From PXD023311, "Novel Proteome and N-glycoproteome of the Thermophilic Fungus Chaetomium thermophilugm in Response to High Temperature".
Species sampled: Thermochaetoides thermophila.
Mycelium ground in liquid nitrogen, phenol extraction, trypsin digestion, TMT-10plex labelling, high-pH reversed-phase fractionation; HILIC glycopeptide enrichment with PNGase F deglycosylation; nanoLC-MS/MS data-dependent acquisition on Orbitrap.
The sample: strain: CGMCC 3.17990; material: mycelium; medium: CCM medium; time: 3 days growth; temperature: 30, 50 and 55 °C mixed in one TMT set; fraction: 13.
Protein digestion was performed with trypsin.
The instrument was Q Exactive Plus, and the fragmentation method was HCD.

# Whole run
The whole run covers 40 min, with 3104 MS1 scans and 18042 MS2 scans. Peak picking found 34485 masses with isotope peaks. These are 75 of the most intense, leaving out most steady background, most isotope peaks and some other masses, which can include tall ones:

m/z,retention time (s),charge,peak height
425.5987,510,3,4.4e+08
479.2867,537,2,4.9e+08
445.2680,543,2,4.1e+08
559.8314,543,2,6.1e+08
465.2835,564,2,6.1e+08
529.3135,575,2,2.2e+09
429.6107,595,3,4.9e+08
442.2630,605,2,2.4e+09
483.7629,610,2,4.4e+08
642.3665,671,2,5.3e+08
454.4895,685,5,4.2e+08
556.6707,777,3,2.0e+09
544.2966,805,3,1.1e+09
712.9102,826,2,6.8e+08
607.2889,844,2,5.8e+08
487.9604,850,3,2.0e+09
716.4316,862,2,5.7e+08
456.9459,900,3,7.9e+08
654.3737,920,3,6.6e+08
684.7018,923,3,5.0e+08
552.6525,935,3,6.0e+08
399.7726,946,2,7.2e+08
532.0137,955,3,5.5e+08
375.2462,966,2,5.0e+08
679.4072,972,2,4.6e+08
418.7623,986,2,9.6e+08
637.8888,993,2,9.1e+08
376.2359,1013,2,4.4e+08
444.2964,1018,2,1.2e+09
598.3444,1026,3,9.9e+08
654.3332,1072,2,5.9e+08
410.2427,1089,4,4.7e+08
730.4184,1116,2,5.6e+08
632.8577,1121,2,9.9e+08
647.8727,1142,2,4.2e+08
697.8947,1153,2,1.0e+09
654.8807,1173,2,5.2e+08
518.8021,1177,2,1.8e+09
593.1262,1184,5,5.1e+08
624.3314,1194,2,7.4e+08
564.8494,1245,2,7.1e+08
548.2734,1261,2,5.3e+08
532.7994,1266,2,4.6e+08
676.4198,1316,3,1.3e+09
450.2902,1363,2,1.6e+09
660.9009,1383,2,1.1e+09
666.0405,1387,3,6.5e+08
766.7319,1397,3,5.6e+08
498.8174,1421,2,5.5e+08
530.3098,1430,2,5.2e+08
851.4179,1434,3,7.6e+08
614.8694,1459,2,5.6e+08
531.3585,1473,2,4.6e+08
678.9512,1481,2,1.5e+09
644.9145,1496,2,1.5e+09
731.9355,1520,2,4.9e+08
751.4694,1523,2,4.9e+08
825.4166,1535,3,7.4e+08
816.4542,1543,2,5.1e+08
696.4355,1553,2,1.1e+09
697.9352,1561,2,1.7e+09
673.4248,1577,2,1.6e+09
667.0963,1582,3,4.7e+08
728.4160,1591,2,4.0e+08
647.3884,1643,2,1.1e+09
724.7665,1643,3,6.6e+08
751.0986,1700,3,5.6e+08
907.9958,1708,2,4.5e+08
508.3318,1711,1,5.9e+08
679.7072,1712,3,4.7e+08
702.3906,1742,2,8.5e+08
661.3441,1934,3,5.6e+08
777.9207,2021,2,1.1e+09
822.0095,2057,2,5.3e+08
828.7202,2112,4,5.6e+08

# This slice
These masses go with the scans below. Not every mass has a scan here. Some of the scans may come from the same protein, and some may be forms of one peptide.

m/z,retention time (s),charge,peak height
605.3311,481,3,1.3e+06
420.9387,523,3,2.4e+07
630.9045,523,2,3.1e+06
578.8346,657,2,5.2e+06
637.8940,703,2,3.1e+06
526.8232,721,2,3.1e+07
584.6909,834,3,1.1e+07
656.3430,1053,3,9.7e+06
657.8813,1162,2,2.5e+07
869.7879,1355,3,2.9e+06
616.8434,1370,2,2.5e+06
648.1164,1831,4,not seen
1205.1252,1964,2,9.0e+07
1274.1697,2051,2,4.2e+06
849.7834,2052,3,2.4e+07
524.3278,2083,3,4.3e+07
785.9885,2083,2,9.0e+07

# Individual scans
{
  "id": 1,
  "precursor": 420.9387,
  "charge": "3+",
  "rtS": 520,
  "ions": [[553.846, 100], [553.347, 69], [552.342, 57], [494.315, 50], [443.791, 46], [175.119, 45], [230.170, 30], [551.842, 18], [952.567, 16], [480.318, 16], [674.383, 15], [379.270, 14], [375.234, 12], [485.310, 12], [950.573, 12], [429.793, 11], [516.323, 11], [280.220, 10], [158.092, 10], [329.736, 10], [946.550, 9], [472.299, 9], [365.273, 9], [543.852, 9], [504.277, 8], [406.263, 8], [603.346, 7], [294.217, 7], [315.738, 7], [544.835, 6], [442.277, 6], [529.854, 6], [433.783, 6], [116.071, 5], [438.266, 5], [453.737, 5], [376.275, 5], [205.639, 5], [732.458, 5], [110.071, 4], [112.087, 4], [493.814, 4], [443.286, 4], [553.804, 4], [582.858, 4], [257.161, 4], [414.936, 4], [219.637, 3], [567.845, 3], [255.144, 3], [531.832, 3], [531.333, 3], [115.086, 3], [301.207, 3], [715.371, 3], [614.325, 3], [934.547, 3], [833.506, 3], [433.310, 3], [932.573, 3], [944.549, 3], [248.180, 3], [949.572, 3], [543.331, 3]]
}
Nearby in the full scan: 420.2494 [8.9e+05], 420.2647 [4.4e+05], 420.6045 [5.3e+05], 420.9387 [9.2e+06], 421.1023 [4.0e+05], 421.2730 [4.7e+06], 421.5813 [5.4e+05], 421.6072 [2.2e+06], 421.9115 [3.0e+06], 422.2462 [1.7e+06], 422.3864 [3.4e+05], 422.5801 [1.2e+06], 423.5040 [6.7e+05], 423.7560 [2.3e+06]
Assignments: {"175.119": "y1 +R", "375.234": "y3 +TV", "504.277": "y4 +E", "603.346": "y5 +V", "674.383": "y6 +A", "294.217": "b1++ +(tmt)-K(tmt)", "329.736": "b2++ +A", "379.270": "b3++ +V", "443.791": "b4++ +E", "494.315": "b5++ +T", "543.852": "b6++ +V", "158.092": "y1-NH3", "257.161": "y2-NH3", "485.310": "b5-H2O++", "414.936": "parent-H2O+++", "112.087": "imm(R-NH3)", "230.170": "tag ion"}
Hits:
* (tmt)-K(tmt)AVETVR, very strong

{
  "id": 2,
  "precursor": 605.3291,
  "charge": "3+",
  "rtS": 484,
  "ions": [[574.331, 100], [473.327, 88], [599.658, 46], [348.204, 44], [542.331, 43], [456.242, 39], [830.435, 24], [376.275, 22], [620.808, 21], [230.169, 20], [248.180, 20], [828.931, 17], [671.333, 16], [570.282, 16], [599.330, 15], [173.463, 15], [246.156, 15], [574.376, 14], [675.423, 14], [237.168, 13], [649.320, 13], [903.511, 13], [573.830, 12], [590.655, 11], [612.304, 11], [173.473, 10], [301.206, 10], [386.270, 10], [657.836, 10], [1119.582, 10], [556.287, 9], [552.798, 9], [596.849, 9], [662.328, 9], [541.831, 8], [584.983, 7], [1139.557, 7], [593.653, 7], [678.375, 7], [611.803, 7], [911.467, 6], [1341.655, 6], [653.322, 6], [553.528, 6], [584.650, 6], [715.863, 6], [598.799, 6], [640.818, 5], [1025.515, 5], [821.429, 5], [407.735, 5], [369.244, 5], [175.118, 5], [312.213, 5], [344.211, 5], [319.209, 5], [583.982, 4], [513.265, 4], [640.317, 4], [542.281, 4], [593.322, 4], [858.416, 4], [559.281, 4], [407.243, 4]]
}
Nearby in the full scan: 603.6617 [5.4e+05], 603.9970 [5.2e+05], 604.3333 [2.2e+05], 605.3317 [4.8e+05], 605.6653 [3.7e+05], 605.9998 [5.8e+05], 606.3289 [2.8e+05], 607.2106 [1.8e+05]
Assignments: {"376.275": "y1 +K(tmt)", "473.327": "y2 +P", "237.168": "y2++", "574.376": "y3 +T", "675.423": "y4 +T", "903.511": "y6 +NN", "1119.582": "y8 +TD", "386.270": "b1 +(tmt)-R", "348.204": "b4++ +PPD", "911.467": "b6 +TD", "456.242": "b6++", "1025.515": "b7 +N", "513.265": "b7++", "1139.557": "b8 +N", "570.282": "b8++", "620.808": "b9++ +T", "1341.655": "b10 +T", "671.333": "b10++", "678.375": "b4-NH3", "611.803": "b9-H2O++", "662.328": "b10-H2O++", "599.330": "parent-H2O+++", "599.658": "parent-NH3+++", "230.169": "tag ion"}
Hits:
* (tmt)-RPPDTDNNTTPK(tmt), very strong

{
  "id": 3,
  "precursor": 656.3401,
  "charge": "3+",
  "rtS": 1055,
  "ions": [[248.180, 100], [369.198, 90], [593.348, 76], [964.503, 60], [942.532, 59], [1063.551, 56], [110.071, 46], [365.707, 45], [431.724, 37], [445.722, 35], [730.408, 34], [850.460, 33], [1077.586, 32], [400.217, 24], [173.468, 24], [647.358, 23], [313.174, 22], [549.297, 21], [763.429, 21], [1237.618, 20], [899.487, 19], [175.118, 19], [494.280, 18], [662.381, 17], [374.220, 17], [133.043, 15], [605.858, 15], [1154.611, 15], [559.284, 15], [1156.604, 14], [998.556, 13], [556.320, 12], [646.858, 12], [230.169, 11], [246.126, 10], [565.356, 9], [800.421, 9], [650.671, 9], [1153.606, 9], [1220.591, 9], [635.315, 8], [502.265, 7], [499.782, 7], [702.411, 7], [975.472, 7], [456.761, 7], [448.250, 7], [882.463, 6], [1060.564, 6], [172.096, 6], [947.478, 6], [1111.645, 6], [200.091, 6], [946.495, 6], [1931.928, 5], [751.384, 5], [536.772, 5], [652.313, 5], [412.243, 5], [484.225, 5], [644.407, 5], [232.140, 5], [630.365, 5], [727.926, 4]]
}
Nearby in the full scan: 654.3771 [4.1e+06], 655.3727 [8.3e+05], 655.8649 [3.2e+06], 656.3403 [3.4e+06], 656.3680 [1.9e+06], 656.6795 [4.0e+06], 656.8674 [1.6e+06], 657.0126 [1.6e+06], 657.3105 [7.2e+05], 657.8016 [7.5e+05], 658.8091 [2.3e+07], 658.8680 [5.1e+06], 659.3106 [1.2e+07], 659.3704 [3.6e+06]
Assignments: {"175.118": "y1 +R", "448.250": "y4 +ATT", "549.297": "y5 +T", "662.381": "y6 +L", "763.429": "y7 +T", "850.460": "y8 +S", "964.503": "y9 +N", "1077.586": "y10 +L", "1237.618": "y11 +C(cam)", "494.280": "b2 +(tmt)-TY", "593.348": "b3 +V", "730.408": "b4 +H", "365.707": "b4++", "445.722": "b5++ +C(cam)", "502.265": "b6++ +L", "559.284": "b7++ +N", "946.495": "y9-H2O", "947.478": "y9-NH3", "1060.564": "y10-NH3", "1220.591": "y11-NH3", "751.384": "b11-H2O++", "565.356": "a3", "702.411": "a4", "650.671": "parent-NH3+++", "110.071": "imm(H)", "133.043": "imm(C(cam))", "230.169": "tag ion"}
Hits:
* (tmt)-TYVHC(cam)LNSTLTATTR, strong

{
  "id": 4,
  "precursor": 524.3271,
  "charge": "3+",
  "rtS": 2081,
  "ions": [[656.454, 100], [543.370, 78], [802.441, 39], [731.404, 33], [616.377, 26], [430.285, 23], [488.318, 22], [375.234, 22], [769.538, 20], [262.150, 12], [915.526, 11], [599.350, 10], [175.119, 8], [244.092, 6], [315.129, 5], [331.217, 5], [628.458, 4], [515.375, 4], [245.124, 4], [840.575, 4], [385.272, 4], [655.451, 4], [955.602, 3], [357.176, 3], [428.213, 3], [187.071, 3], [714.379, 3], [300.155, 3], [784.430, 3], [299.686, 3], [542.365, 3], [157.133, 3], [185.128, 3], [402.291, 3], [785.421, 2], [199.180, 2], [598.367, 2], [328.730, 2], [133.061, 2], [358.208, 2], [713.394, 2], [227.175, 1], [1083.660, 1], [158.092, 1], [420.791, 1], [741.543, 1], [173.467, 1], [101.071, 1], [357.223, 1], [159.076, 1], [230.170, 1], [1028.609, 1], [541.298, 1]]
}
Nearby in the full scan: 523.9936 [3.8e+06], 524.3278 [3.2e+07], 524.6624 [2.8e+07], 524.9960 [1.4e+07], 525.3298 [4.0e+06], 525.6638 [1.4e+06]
Assignments: {"175.119": "y1 +R", "262.150": "y2 +S", "375.234": "y3 +I", "488.318": "y4 +L", "616.377": "y5 +Q", "731.404": "y6 +D", "802.441": "y7 +A", "915.526": "y8 +L", "1028.609": "y9 +L", "331.217": "b1 +(tmt)-T", "430.285": "b2 +V", "543.370": "b3 +L", "656.454": "b4 +L", "769.538": "b5 +L", "840.575": "b6 +A", "955.602": "b7 +D", "1083.660": "b8 +Q", "158.092": "y1-NH3", "245.124": "y2-NH3", "357.223": "y3-H2O", "358.208": "y3-NH3", "598.367": "y5-H2O", "599.350": "y5-NH3", "299.686": "y5-H2O++", "713.394": "y6-H2O", "714.379": "y6-NH3", "784.430": "y7-H2O", "785.421": "y7-NH3", "402.291": "a2", "515.375": "a3", "628.458": "a4", "741.543": "a5", "157.133": "internal LA-CO", "159.076": "internal AD-CO", "185.128": "internal LA", "187.071": "internal AD", "199.180": "internal LL-CO", "227.175": "internal LL", "244.092": "internal DQ", "300.155": "internal LAD", "315.129": "internal ADQ", "357.176": "internal DQL", "428.213": "internal LADQ", "101.071": "imm(Q)", "230.170": "tag ion"}
Hits:
* (tmt)-TVLLLADQLISR, very strong

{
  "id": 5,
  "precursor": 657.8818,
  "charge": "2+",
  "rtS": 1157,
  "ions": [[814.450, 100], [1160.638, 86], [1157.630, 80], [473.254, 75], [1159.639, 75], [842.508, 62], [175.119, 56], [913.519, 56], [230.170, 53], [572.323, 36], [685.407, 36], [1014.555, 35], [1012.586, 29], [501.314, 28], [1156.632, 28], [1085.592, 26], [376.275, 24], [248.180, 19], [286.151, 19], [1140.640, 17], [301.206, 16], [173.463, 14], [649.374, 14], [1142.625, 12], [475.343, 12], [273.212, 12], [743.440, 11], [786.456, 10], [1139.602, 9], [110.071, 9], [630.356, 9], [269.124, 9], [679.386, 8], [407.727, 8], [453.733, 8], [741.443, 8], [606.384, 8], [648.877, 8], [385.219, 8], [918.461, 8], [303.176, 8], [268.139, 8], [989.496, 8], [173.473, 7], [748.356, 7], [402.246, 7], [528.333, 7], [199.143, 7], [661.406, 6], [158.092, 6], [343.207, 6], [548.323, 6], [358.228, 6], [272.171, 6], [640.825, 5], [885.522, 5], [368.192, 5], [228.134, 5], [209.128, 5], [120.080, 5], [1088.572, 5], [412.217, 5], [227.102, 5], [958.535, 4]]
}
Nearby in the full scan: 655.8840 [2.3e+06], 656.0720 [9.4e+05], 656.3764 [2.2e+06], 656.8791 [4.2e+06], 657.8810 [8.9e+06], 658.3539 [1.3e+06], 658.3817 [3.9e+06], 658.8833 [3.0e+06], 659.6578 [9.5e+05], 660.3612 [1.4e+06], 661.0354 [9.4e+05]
Assignments: {"175.119": "y1 +R", "303.176": "y2 +Q", "402.246": "y3 +V", "501.314": "y4 +V", "630.356": "y5 +E", "743.440": "y6 +I", "842.508": "y7 +V", "1014.555": "y9 +GD", "301.206": "b1 +(tmt)-A", "358.228": "b2 +G", "473.254": "b3 +D", "572.323": "b4 +V", "685.407": "b5 +I", "814.450": "b6 +E", "913.519": "b7 +V", "1012.586": "b8 +V", "1140.640": "b9 +Q", "158.092": "y1-NH3", "286.151": "y2-NH3", "385.219": "y3-NH3", "273.212": "a1", "786.456": "a6", "885.522": "a7", "648.877": "parent-H2O++", "649.374": "parent-NH3++", "199.143": "internal VV", "228.134": "internal VQ", "230.170": "tag ion"}
Hits:
* (tmt)-AGDVIEVVQR, very strong

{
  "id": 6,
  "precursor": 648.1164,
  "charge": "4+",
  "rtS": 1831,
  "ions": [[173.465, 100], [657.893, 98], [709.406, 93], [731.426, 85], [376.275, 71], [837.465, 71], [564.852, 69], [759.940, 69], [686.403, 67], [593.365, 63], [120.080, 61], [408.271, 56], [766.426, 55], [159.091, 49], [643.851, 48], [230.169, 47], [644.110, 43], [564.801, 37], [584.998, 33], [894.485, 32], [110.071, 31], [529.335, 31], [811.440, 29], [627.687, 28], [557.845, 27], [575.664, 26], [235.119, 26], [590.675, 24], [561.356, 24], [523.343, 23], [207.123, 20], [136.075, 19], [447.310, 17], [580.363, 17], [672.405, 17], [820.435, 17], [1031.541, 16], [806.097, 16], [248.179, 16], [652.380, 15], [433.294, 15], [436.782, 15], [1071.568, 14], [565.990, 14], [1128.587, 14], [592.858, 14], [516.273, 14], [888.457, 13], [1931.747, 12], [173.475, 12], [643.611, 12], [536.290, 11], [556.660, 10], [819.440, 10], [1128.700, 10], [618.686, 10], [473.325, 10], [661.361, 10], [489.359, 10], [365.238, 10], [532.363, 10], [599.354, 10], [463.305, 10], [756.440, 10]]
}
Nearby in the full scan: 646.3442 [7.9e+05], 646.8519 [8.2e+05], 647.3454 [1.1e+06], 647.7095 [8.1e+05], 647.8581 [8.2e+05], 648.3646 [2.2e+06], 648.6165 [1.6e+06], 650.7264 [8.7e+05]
Assignments: {"376.275": "y1 +K(tmt)", "523.343": "y2 +F", "652.380": "y3 +E", "709.406": "y4 +G", "837.465": "y5 +Q", "1031.541": "y6 +H(cam)", "516.273": "y6++", "1128.587": "y7 +P", "564.801": "y7++", "408.271": "b3++ +(tmt)-K(tmt)LD", "529.335": "b5++ +LE", "1128.700": "b6 +A", "564.852": "b6++", "657.893": "b7++ +W", "731.426": "b8++ +F", "584.998": "b10+++ +PH(cam)", "627.687": "b11+++ +Q", "820.435": "y5-NH3", "643.611": "parent-H2O++++", "110.071": "imm(H)", "120.080": "imm(F)", "159.091": "imm(W)", "230.169": "tag ion"}
Hits:
* (tmt)-K(tmt)LDLEAWFPH(cam)QGEFK(tmt), moderate

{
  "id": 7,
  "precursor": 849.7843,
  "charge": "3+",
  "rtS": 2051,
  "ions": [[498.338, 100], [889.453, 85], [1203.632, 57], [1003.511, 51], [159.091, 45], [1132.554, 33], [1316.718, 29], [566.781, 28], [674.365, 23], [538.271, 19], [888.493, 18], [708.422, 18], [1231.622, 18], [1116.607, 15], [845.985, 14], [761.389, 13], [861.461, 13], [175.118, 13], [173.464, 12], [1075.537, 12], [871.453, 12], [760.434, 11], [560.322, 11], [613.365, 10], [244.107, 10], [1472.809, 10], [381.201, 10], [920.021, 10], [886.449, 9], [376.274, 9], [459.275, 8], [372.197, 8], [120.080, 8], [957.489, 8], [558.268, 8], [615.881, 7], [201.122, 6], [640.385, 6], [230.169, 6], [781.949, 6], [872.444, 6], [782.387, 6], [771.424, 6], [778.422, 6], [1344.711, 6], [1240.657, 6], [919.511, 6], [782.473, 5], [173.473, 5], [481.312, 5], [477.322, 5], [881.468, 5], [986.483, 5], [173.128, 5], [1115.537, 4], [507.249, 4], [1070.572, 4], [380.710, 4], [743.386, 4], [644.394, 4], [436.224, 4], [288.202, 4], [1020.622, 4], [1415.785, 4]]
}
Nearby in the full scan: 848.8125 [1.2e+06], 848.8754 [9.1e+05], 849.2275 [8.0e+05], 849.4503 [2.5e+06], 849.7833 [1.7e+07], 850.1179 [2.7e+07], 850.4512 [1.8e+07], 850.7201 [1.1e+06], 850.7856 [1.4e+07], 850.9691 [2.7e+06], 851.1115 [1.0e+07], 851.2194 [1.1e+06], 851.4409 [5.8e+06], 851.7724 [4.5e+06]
Assignments: {"175.118": "y1 +R", "288.202": "y2 +L", "498.338": "y4 +PI", "613.365": "y5 +D", "760.434": "y6 +F", "888.493": "y7 +Q", "1003.511": "y8 +D", "1116.607": "y9 +L", "1203.632": "y10 +S", "1316.718": "y11 +I", "1415.785": "y12 +V", "1472.809": "y13 +G", "459.275": "b3 +(tmt)-GAT", "560.322": "b4 +T", "674.365": "b5 +N", "889.453": "b7 +SQ", "1075.537": "b8 +W", "1132.554": "b9 +G", "1231.622": "b10 +V", "1344.711": "b11 +I", "481.312": "y4-NH3", "986.483": "y8-NH3", "743.386": "b6-H2O", "1115.537": "b9-NH3", "861.461": "a7", "173.128": "internal IS-CO", "201.122": "internal IS", "244.107": "internal WG", "120.080": "imm(F)", "159.091": "imm(W)", "230.169": "tag ion"}
Hits:
* (tmt)-GATTNSQWGVISLDQFDPILR, very strong

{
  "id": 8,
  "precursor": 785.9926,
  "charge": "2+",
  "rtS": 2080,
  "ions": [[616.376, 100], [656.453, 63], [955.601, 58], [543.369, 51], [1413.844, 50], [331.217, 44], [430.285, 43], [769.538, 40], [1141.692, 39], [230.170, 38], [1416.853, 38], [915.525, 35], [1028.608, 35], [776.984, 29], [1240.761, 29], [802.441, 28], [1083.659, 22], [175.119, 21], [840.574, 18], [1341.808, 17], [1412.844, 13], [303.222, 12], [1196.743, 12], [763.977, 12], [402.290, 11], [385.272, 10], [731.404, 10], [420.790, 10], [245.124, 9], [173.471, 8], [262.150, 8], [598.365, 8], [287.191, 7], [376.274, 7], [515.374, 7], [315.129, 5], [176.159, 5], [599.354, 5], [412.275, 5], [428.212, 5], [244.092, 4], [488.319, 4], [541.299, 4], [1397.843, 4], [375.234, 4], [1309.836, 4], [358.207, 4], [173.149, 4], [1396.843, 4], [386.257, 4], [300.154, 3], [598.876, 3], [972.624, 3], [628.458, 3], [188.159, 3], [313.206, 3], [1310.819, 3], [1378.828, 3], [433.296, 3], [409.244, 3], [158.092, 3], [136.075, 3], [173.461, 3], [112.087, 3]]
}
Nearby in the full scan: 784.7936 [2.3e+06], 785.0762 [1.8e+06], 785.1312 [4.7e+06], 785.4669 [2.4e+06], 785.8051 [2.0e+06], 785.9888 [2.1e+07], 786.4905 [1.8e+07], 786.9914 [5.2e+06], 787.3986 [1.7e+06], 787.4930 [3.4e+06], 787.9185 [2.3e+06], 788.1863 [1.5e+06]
The same neutral mass as scan 4, in a different charge state and at about the same time. The peaks in common include that scan's y2, y3, y4, y5, y6, y7, y8 and y9.
Assignments: {"175.119": "y1 +R", "262.150": "y2 +S", "375.234": "y3 +I", "488.319": "y4 +L", "616.376": "y5 +Q", "731.404": "y6 +D", "802.441": "y7 +A", "915.525": "y8 +L", "1028.608": "y9 +L", "1141.692": "y10 +L", "1240.761": "y11 +V", "331.217": "b1 +(tmt)-T", "430.285": "b2 +V", "543.369": "b3 +L", "656.453": "b4 +L", "769.538": "b5 +L", "840.574": "b6 +A", "955.601": "b7 +D", "1083.659": "b8 +Q", "1196.743": "b9 +L", "1309.836": "b10 +I", "158.092": "y1-NH3", "245.124": "y2-NH3", "358.207": "y3-NH3", "598.365": "y5-H2O", "599.354": "y5-NH3", "412.275": "b2-H2O", "303.222": "a1", "402.290": "a2", "515.374": "a3", "628.458": "a4", "776.984": "parent-H2O++", "244.092": "internal DQ", "300.154": "internal LAD", "315.129": "internal ADQ", "428.212": "internal LADQ", "112.087": "imm(R-NH3)", "230.170": "tag ion"}
Hits:
* (tmt)-TVLLLADQLISR, strong

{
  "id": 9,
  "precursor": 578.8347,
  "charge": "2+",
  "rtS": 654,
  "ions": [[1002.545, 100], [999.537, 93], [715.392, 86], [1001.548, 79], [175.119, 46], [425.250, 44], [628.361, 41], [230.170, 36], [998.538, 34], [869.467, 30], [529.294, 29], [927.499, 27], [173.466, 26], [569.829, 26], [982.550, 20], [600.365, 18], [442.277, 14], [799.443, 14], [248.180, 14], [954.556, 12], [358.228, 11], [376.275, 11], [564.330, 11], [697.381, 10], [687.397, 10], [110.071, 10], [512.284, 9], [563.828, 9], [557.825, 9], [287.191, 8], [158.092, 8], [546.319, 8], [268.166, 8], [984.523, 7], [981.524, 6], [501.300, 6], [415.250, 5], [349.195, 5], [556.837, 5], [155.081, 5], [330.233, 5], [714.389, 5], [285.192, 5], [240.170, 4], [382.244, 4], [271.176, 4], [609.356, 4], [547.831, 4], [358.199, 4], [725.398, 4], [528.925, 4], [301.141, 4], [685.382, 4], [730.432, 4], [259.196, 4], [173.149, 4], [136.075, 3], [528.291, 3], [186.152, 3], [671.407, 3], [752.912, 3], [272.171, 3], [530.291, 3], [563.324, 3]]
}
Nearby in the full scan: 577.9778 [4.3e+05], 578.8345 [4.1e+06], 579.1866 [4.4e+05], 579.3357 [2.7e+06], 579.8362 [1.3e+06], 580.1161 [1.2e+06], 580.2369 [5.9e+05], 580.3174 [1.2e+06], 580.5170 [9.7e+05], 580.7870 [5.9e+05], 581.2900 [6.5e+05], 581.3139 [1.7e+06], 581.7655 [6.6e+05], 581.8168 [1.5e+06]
Assignments: {"175.119": "y1 +R", "442.277": "y4 +PGL", "799.443": "y8", "287.191": "b1 +(tmt)-G", "358.228": "b2 +A", "415.250": "b3 +G", "529.294": "b4 +N", "628.361": "b5 +V", "715.392": "b6 +S", "869.467": "b8 +PG", "982.550": "b9 +L", "158.092": "y1-NH3", "271.176": "y2-NH3", "425.250": "y4-NH3", "512.284": "y5-NH3", "725.398": "y7-NH3", "697.381": "b6-H2O", "259.196": "a1", "330.233": "a2", "501.300": "a4", "600.365": "a5", "687.397": "a6", "954.556": "a9", "569.829": "parent-H2O++", "155.081": "internal PG", "268.166": "internal PGL", "230.170": "tag ion"}
Hits:
* (tmt)-GAGNVSPGLR, very strong

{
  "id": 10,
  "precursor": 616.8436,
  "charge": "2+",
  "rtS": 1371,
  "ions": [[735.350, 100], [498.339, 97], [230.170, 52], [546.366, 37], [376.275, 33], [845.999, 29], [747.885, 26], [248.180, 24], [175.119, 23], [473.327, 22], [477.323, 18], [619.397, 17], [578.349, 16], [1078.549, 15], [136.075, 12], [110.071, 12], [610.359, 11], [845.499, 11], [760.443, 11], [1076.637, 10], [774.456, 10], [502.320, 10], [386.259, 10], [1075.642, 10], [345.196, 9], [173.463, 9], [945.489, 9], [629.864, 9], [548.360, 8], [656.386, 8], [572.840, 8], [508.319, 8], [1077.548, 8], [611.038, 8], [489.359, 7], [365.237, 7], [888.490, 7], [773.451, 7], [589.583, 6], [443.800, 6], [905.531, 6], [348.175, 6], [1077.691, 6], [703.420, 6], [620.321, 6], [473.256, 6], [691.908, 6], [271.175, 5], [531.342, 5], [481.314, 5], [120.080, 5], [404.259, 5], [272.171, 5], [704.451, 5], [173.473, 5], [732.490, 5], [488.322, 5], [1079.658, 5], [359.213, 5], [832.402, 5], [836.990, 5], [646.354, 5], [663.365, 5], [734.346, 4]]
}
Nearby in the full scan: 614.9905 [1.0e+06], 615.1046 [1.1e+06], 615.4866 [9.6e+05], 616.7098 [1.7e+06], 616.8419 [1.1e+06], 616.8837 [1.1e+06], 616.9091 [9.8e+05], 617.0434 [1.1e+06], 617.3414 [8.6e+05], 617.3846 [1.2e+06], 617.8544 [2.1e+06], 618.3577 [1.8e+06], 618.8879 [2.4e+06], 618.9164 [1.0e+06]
Compared with scan 7, the neutral mass is about 1314.66 Da lighter. Recurring here: scan 7's y1, y4 and y7.
Assignments: {"175.119": "y1 +R", "498.339": "y4 +PIL", "888.490": "y7 +QFD", "345.196": "b1 +(tmt)-D", "473.256": "b2 +Q", "620.321": "b3 +F", "735.350": "b4 +D", "832.402": "b5 +P", "945.489": "b6 +I", "271.175": "y2-NH3", "481.314": "y4-NH3", "120.080": "imm(F)", "230.170": "tag ion"}
Hits:
* (tmt)-DQFDPILR, very strong

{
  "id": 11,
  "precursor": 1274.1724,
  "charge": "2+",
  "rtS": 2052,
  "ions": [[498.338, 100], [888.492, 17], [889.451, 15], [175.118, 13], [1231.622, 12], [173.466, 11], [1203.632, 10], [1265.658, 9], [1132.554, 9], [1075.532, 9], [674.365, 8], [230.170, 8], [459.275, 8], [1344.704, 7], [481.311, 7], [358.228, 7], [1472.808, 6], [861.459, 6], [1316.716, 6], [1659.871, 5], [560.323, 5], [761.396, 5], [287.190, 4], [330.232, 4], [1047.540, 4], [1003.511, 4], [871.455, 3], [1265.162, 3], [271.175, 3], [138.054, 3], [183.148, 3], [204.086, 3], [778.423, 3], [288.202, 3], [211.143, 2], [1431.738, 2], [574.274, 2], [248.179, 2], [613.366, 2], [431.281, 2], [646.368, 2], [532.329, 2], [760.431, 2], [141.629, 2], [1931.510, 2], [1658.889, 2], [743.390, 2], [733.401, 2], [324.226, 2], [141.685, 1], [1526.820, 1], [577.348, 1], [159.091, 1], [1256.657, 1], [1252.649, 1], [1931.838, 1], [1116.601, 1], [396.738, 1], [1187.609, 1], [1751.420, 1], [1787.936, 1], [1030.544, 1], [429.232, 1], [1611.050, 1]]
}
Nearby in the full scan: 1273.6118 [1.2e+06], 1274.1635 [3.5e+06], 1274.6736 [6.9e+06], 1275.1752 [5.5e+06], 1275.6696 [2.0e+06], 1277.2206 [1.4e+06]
Same neutral mass as scan 7, in a different charge state and at about the same time. Recurring here: that scan's y5, y6, y7, y8, y9, y10, y11 and y13.
Assignments: {"175.118": "y1 +R", "288.202": "y2 +L", "498.338": "y4 +PI", "613.366": "y5 +D", "760.431": "y6 +F", "888.492": "y7 +Q", "1003.511": "y8 +D", "1116.601": "y9 +L", "1203.632": "y10 +S", "1316.716": "y11 +I", "1472.808": "y13 +GV", "1658.889": "y14 +W", "287.190": "b1 +(tmt)-G", "358.228": "b2 +A", "459.275": "b3 +T", "560.323": "b4 +T", "674.365": "b5 +N", "761.396": "b6 +S", "889.451": "b7 +Q", "1075.532": "b8 +W", "1132.554": "b9 +G", "1231.622": "b10 +V", "1344.704": "b11 +I", "1431.738": "b12 +S", "271.175": "y2-NH3", "481.311": "y4-NH3", "743.390": "b6-H2O", "1526.820": "b13-H2O", "330.232": "a2", "431.281": "a3", "532.329": "a4", "646.368": "a5", "733.401": "a6", "861.459": "a7", "1047.540": "a8", "1265.162": "parent-H2O++", "1265.658": "parent-NH3++", "183.148": "internal PI-CO", "211.143": "internal PI", "324.226": "internal PIL", "429.232": "internal ISLD", "159.091": "imm(W)", "230.170": "tag ion"}
Hits:
* (tmt)-GATTNSQWGVISLDQFDPILR, very strong

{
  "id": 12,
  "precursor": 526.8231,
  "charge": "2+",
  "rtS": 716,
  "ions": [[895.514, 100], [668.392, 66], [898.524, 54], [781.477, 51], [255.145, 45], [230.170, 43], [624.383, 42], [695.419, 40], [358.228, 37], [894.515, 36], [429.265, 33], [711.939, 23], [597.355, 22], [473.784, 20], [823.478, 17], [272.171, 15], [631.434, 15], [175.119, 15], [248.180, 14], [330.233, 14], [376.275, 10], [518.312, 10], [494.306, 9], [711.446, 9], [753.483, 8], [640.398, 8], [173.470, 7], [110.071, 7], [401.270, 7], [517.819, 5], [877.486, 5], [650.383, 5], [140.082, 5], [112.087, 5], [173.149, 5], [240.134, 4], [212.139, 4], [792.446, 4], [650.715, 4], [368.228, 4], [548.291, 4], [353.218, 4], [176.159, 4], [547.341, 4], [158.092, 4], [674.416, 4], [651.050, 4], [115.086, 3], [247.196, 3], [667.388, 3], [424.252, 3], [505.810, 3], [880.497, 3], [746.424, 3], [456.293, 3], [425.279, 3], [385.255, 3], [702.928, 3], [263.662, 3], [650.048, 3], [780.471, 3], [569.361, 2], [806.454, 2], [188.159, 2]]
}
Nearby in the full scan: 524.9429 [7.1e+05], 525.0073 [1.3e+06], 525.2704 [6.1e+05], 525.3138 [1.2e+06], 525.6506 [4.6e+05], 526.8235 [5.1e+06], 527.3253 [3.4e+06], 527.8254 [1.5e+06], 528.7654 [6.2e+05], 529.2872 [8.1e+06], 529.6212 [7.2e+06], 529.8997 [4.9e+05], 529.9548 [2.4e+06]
Assignments: {"175.119": "y1 +R", "272.171": "y2 +P", "385.255": "y3 +L", "456.293": "y4 +A", "624.383": "y6 +PA", "695.419": "y7 +A", "358.228": "b1 +(tmt)-Q", "429.265": "b2 +A", "597.355": "b4 +PA", "668.392": "b5 +A", "781.477": "b6 +L", "158.092": "y1-NH3", "255.145": "y2-NH3", "368.228": "y3-NH3", "650.383": "b5-H2O", "330.233": "a1", "401.270": "a2", "569.361": "a4", "640.398": "a5", "753.483": "a6", "517.819": "parent-H2O++", "518.312": "parent-NH3++", "240.134": "internal APA", "353.218": "internal PAAL", "112.087": "imm(R-NH3)", "230.170": "tag ion"}
Hits:
* (tmt)-QAPAALPR, very strong

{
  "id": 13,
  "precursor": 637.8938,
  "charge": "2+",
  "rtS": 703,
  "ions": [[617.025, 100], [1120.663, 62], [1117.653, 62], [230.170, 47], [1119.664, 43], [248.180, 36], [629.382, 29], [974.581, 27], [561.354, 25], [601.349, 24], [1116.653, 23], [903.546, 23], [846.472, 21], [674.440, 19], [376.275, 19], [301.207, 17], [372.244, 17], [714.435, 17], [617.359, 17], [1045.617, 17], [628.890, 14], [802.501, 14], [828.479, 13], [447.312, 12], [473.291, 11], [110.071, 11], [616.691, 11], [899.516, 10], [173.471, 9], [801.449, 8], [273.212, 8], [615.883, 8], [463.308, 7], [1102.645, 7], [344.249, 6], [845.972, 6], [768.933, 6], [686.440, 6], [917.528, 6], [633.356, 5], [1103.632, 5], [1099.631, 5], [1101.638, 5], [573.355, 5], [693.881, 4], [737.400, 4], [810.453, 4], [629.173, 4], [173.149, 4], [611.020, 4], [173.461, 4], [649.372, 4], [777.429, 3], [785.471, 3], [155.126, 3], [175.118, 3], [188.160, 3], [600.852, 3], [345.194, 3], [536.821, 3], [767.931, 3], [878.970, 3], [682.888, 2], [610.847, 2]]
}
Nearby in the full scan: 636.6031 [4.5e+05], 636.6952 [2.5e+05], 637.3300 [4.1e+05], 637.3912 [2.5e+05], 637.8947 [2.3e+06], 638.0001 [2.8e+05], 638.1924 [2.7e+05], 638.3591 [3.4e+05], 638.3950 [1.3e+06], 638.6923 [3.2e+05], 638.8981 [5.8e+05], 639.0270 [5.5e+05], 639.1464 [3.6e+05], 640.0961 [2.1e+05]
Assignments: {"376.275": "y1 +K(tmt)", "447.312": "y2 +A", "561.354": "y3 +N", "674.440": "y4 +I", "802.501": "y5 +Q", "903.546": "y6 +T", "974.581": "y7 +A", "301.207": "b1 +(tmt)-A", "372.244": "b2 +A", "473.291": "b3 +T", "601.349": "b4 +Q", "714.435": "b5 +I", "828.479": "b6 +N", "899.516": "b7 +A", "785.471": "y5-NH3", "273.212": "a1", "344.249": "a2", "573.355": "a4", "686.440": "a5", "628.890": "parent-H2O++", "629.382": "parent-NH3++", "230.170": "tag ion"}
Hits:
* (tmt)-AATQINAK(tmt), very strong

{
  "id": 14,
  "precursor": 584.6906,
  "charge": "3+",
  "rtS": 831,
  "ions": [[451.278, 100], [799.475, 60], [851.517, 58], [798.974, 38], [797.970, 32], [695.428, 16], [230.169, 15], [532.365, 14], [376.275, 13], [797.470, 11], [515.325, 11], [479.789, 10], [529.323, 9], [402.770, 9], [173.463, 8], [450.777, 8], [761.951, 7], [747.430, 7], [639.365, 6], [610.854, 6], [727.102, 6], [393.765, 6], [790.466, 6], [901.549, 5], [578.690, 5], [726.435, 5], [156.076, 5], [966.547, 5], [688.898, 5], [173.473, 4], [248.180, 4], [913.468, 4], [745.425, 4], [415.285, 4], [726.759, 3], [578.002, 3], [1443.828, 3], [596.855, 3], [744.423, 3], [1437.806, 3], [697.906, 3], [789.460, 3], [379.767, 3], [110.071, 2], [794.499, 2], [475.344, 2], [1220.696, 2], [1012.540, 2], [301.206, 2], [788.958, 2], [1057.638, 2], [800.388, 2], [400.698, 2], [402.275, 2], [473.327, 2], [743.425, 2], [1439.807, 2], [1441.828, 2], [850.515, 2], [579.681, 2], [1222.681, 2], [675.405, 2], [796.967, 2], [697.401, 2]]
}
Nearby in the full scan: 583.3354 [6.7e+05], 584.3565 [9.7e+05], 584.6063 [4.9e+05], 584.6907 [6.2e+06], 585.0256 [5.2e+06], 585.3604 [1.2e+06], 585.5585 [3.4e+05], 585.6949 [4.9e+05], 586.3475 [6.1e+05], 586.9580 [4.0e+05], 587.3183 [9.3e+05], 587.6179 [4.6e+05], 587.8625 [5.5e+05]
Assignments: {"376.275": "y1 +K(tmt)", "475.344": "y2 +V", "532.365": "y3 +G", "695.428": "y4 +Y", "794.499": "y5 +V", "851.517": "y6 +G", "966.547": "y7 +N(deam)", "726.435": "y9++ +K(tmt)Q", "301.206": "b1 +(tmt)-A", "393.765": "b3++ +K(tmt)Q", "901.549": "b4 +N(deam)", "451.278": "b4++", "479.789": "b5++ +G", "1057.638": "b6 +V", "529.323": "b6++", "1220.696": "b7 +Y", "610.854": "b7++", "639.365": "b8++ +G", "688.898": "b9++ +V", "578.690": "parent-H2O+++", "230.169": "tag ion"}
Hits:
* (tmt)-AK(tmt)QN(deam)GVYGVK(tmt), very strong

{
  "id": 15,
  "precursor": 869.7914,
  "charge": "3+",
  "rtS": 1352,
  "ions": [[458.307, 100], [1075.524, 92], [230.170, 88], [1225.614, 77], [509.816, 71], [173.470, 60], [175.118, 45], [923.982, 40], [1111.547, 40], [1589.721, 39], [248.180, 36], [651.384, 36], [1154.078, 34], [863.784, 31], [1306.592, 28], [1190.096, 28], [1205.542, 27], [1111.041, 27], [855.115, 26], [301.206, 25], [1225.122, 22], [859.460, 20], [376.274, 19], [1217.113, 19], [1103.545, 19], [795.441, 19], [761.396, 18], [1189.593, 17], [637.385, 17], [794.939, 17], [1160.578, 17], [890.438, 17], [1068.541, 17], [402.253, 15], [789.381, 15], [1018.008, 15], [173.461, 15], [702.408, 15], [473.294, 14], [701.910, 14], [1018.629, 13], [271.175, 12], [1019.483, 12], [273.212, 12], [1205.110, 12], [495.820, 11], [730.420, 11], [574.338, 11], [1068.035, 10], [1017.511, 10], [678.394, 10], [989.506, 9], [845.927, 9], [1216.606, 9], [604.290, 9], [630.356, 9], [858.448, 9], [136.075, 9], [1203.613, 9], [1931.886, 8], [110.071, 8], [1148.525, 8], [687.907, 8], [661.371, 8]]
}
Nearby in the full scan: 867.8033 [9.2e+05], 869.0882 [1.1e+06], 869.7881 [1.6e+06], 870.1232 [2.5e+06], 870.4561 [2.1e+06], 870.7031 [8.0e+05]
Assignments: {"175.118": "y1 +R", "458.307": "y4 +AVL", "630.356": "y6 +GD", "761.396": "y7 +M", "890.438": "y8 +E", "1019.483": "y9 +E", "1148.525": "y10 +E", "1205.542": "y11 +G", "1306.592": "y12 +T", "1589.721": "y14 +PW", "1017.511": "y16++ +SK(tmt)", "1068.035": "y17++ +T", "1103.545": "y18++ +A", "1154.078": "y19++ +T", "301.206": "b1 +(tmt)-A", "402.253": "b2 +T", "473.294": "b3 +A", "574.338": "b4 +T", "661.371": "b5 +S", "1018.629": "b6 +K(tmt)", "509.816": "b6++", "651.384": "b8++ +PW", "701.910": "b9++ +T", "730.420": "b10++ +G", "794.939": "b11++ +E", "859.460": "b12++ +E", "923.982": "b13++ +E", "989.506": "b14++ +M", "1018.008": "b15++ +G", "1075.524": "b16++ +D", "1111.041": "b17++ +A", "1160.578": "b18++ +V", "1217.113": "b19++ +L", "271.175": "y2-NH3", "273.212": "a1", "863.784": "parent-H2O+++", "230.170": "tag ion", "702.408": "b9++ iso1", "795.441": "b11++ iso1", "1068.541": "y17++ iso1", "1111.547": "b17++ iso1"}
Hits:
* (tmt)-ATATSK(tmt)PWTGEEEMGDAVLR, strong

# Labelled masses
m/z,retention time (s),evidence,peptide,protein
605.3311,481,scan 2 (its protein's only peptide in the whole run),(tmt)-RPPDTDNNTTPK(tmt),Uncharacterized protein (G0RYC0) (rests on one peptide)
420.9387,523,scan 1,(tmt)-K(tmt)AVETVR,dihydroorotase (G0SED9)
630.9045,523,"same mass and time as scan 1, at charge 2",(tmt)-K(tmt)AVETVR,dihydroorotase (G0SED9)
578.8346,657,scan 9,(tmt)-GAGNVSPGLR,DnaJ homologue subfamily C member 28 conserved domain-containing protein (G0RYZ4)
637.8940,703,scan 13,(tmt)-AATQINAK(tmt),serine--tRNA ligase (G0S7G2)
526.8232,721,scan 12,(tmt)-QAPAALPR,non-specific serine/threonine protein kinase (G0RZX2)
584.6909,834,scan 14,(tmt)-AK(tmt)QN(deam)GVYGVK(tmt),dihydroorotase (G0SED9)
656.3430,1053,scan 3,(tmt)-TYVHC(cam)LNSTLTATTR,serine--tRNA ligase (G0S7G2)
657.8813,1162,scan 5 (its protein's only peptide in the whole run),(tmt)-AGDVIEVVQR,Putative hmp1 protein (G0SDC0) (rests on one peptide)
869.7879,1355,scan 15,(tmt)-ATATSK(tmt)PWTGEEEMGDAVLR,DnaJ homologue subfamily C member 28 conserved domain-containing protein (G0RYZ4)
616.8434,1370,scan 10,(tmt)-DQFDPILR,dihydroorotase (G0SED9)
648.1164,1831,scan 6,(tmt)-K(tmt)LDLEAWFPH(cam)QGEFK(tmt) (uncertain),"serine--tRNA ligase (G0S7G2), if the peptide is right"
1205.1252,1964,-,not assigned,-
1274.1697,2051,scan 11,(tmt)-GATTNSQWGVISLDQFDPILR,dihydroorotase (G0SED9)
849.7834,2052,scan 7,(tmt)-GATTNSQWGVISLDQFDPILR,dihydroorotase (G0SED9)
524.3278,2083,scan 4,(tmt)-TVLLLADQLISR,non-specific serine/threonine protein kinase (G0RZX2)
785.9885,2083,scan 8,(tmt)-TVLLLADQLISR,non-specific serine/threonine protein kinase (G0RZX2)

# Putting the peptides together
- Scans 1, 7, 10, 11 and 14: 4 peptides of dihydroorotase (CTHT_0063400, G0SED9, Chaetomium thermophilum). These scans cover residues 93-102, 107-127 and 184-190 of its 358 residues.
- Scans 3 and 13: 2 peptides of serine--tRNA ligase (CTHT_0028030, G0S7G2, Chaetomium thermophilum). These scans cover residues 48-55 and 376-390 of its 439 residues. Scan 6 may belong here too.
- Scans 4, 8 and 12: 2 peptides of non-specific serine/threonine protein kinase (CTHT_0007940, G0RZX2, Chaetomium thermophilum). These scans cover residues 115-126 and 339-346 of its 389 residues.
- Scans 9 and 15: 2 peptides of DnaJ homologue subfamily C member 28 conserved domain-containing protein (CTHT_0001110, G0RYZ4, Chaetomium thermophilum). These scans cover residues 158-177 and 206-215 of its 550 residues.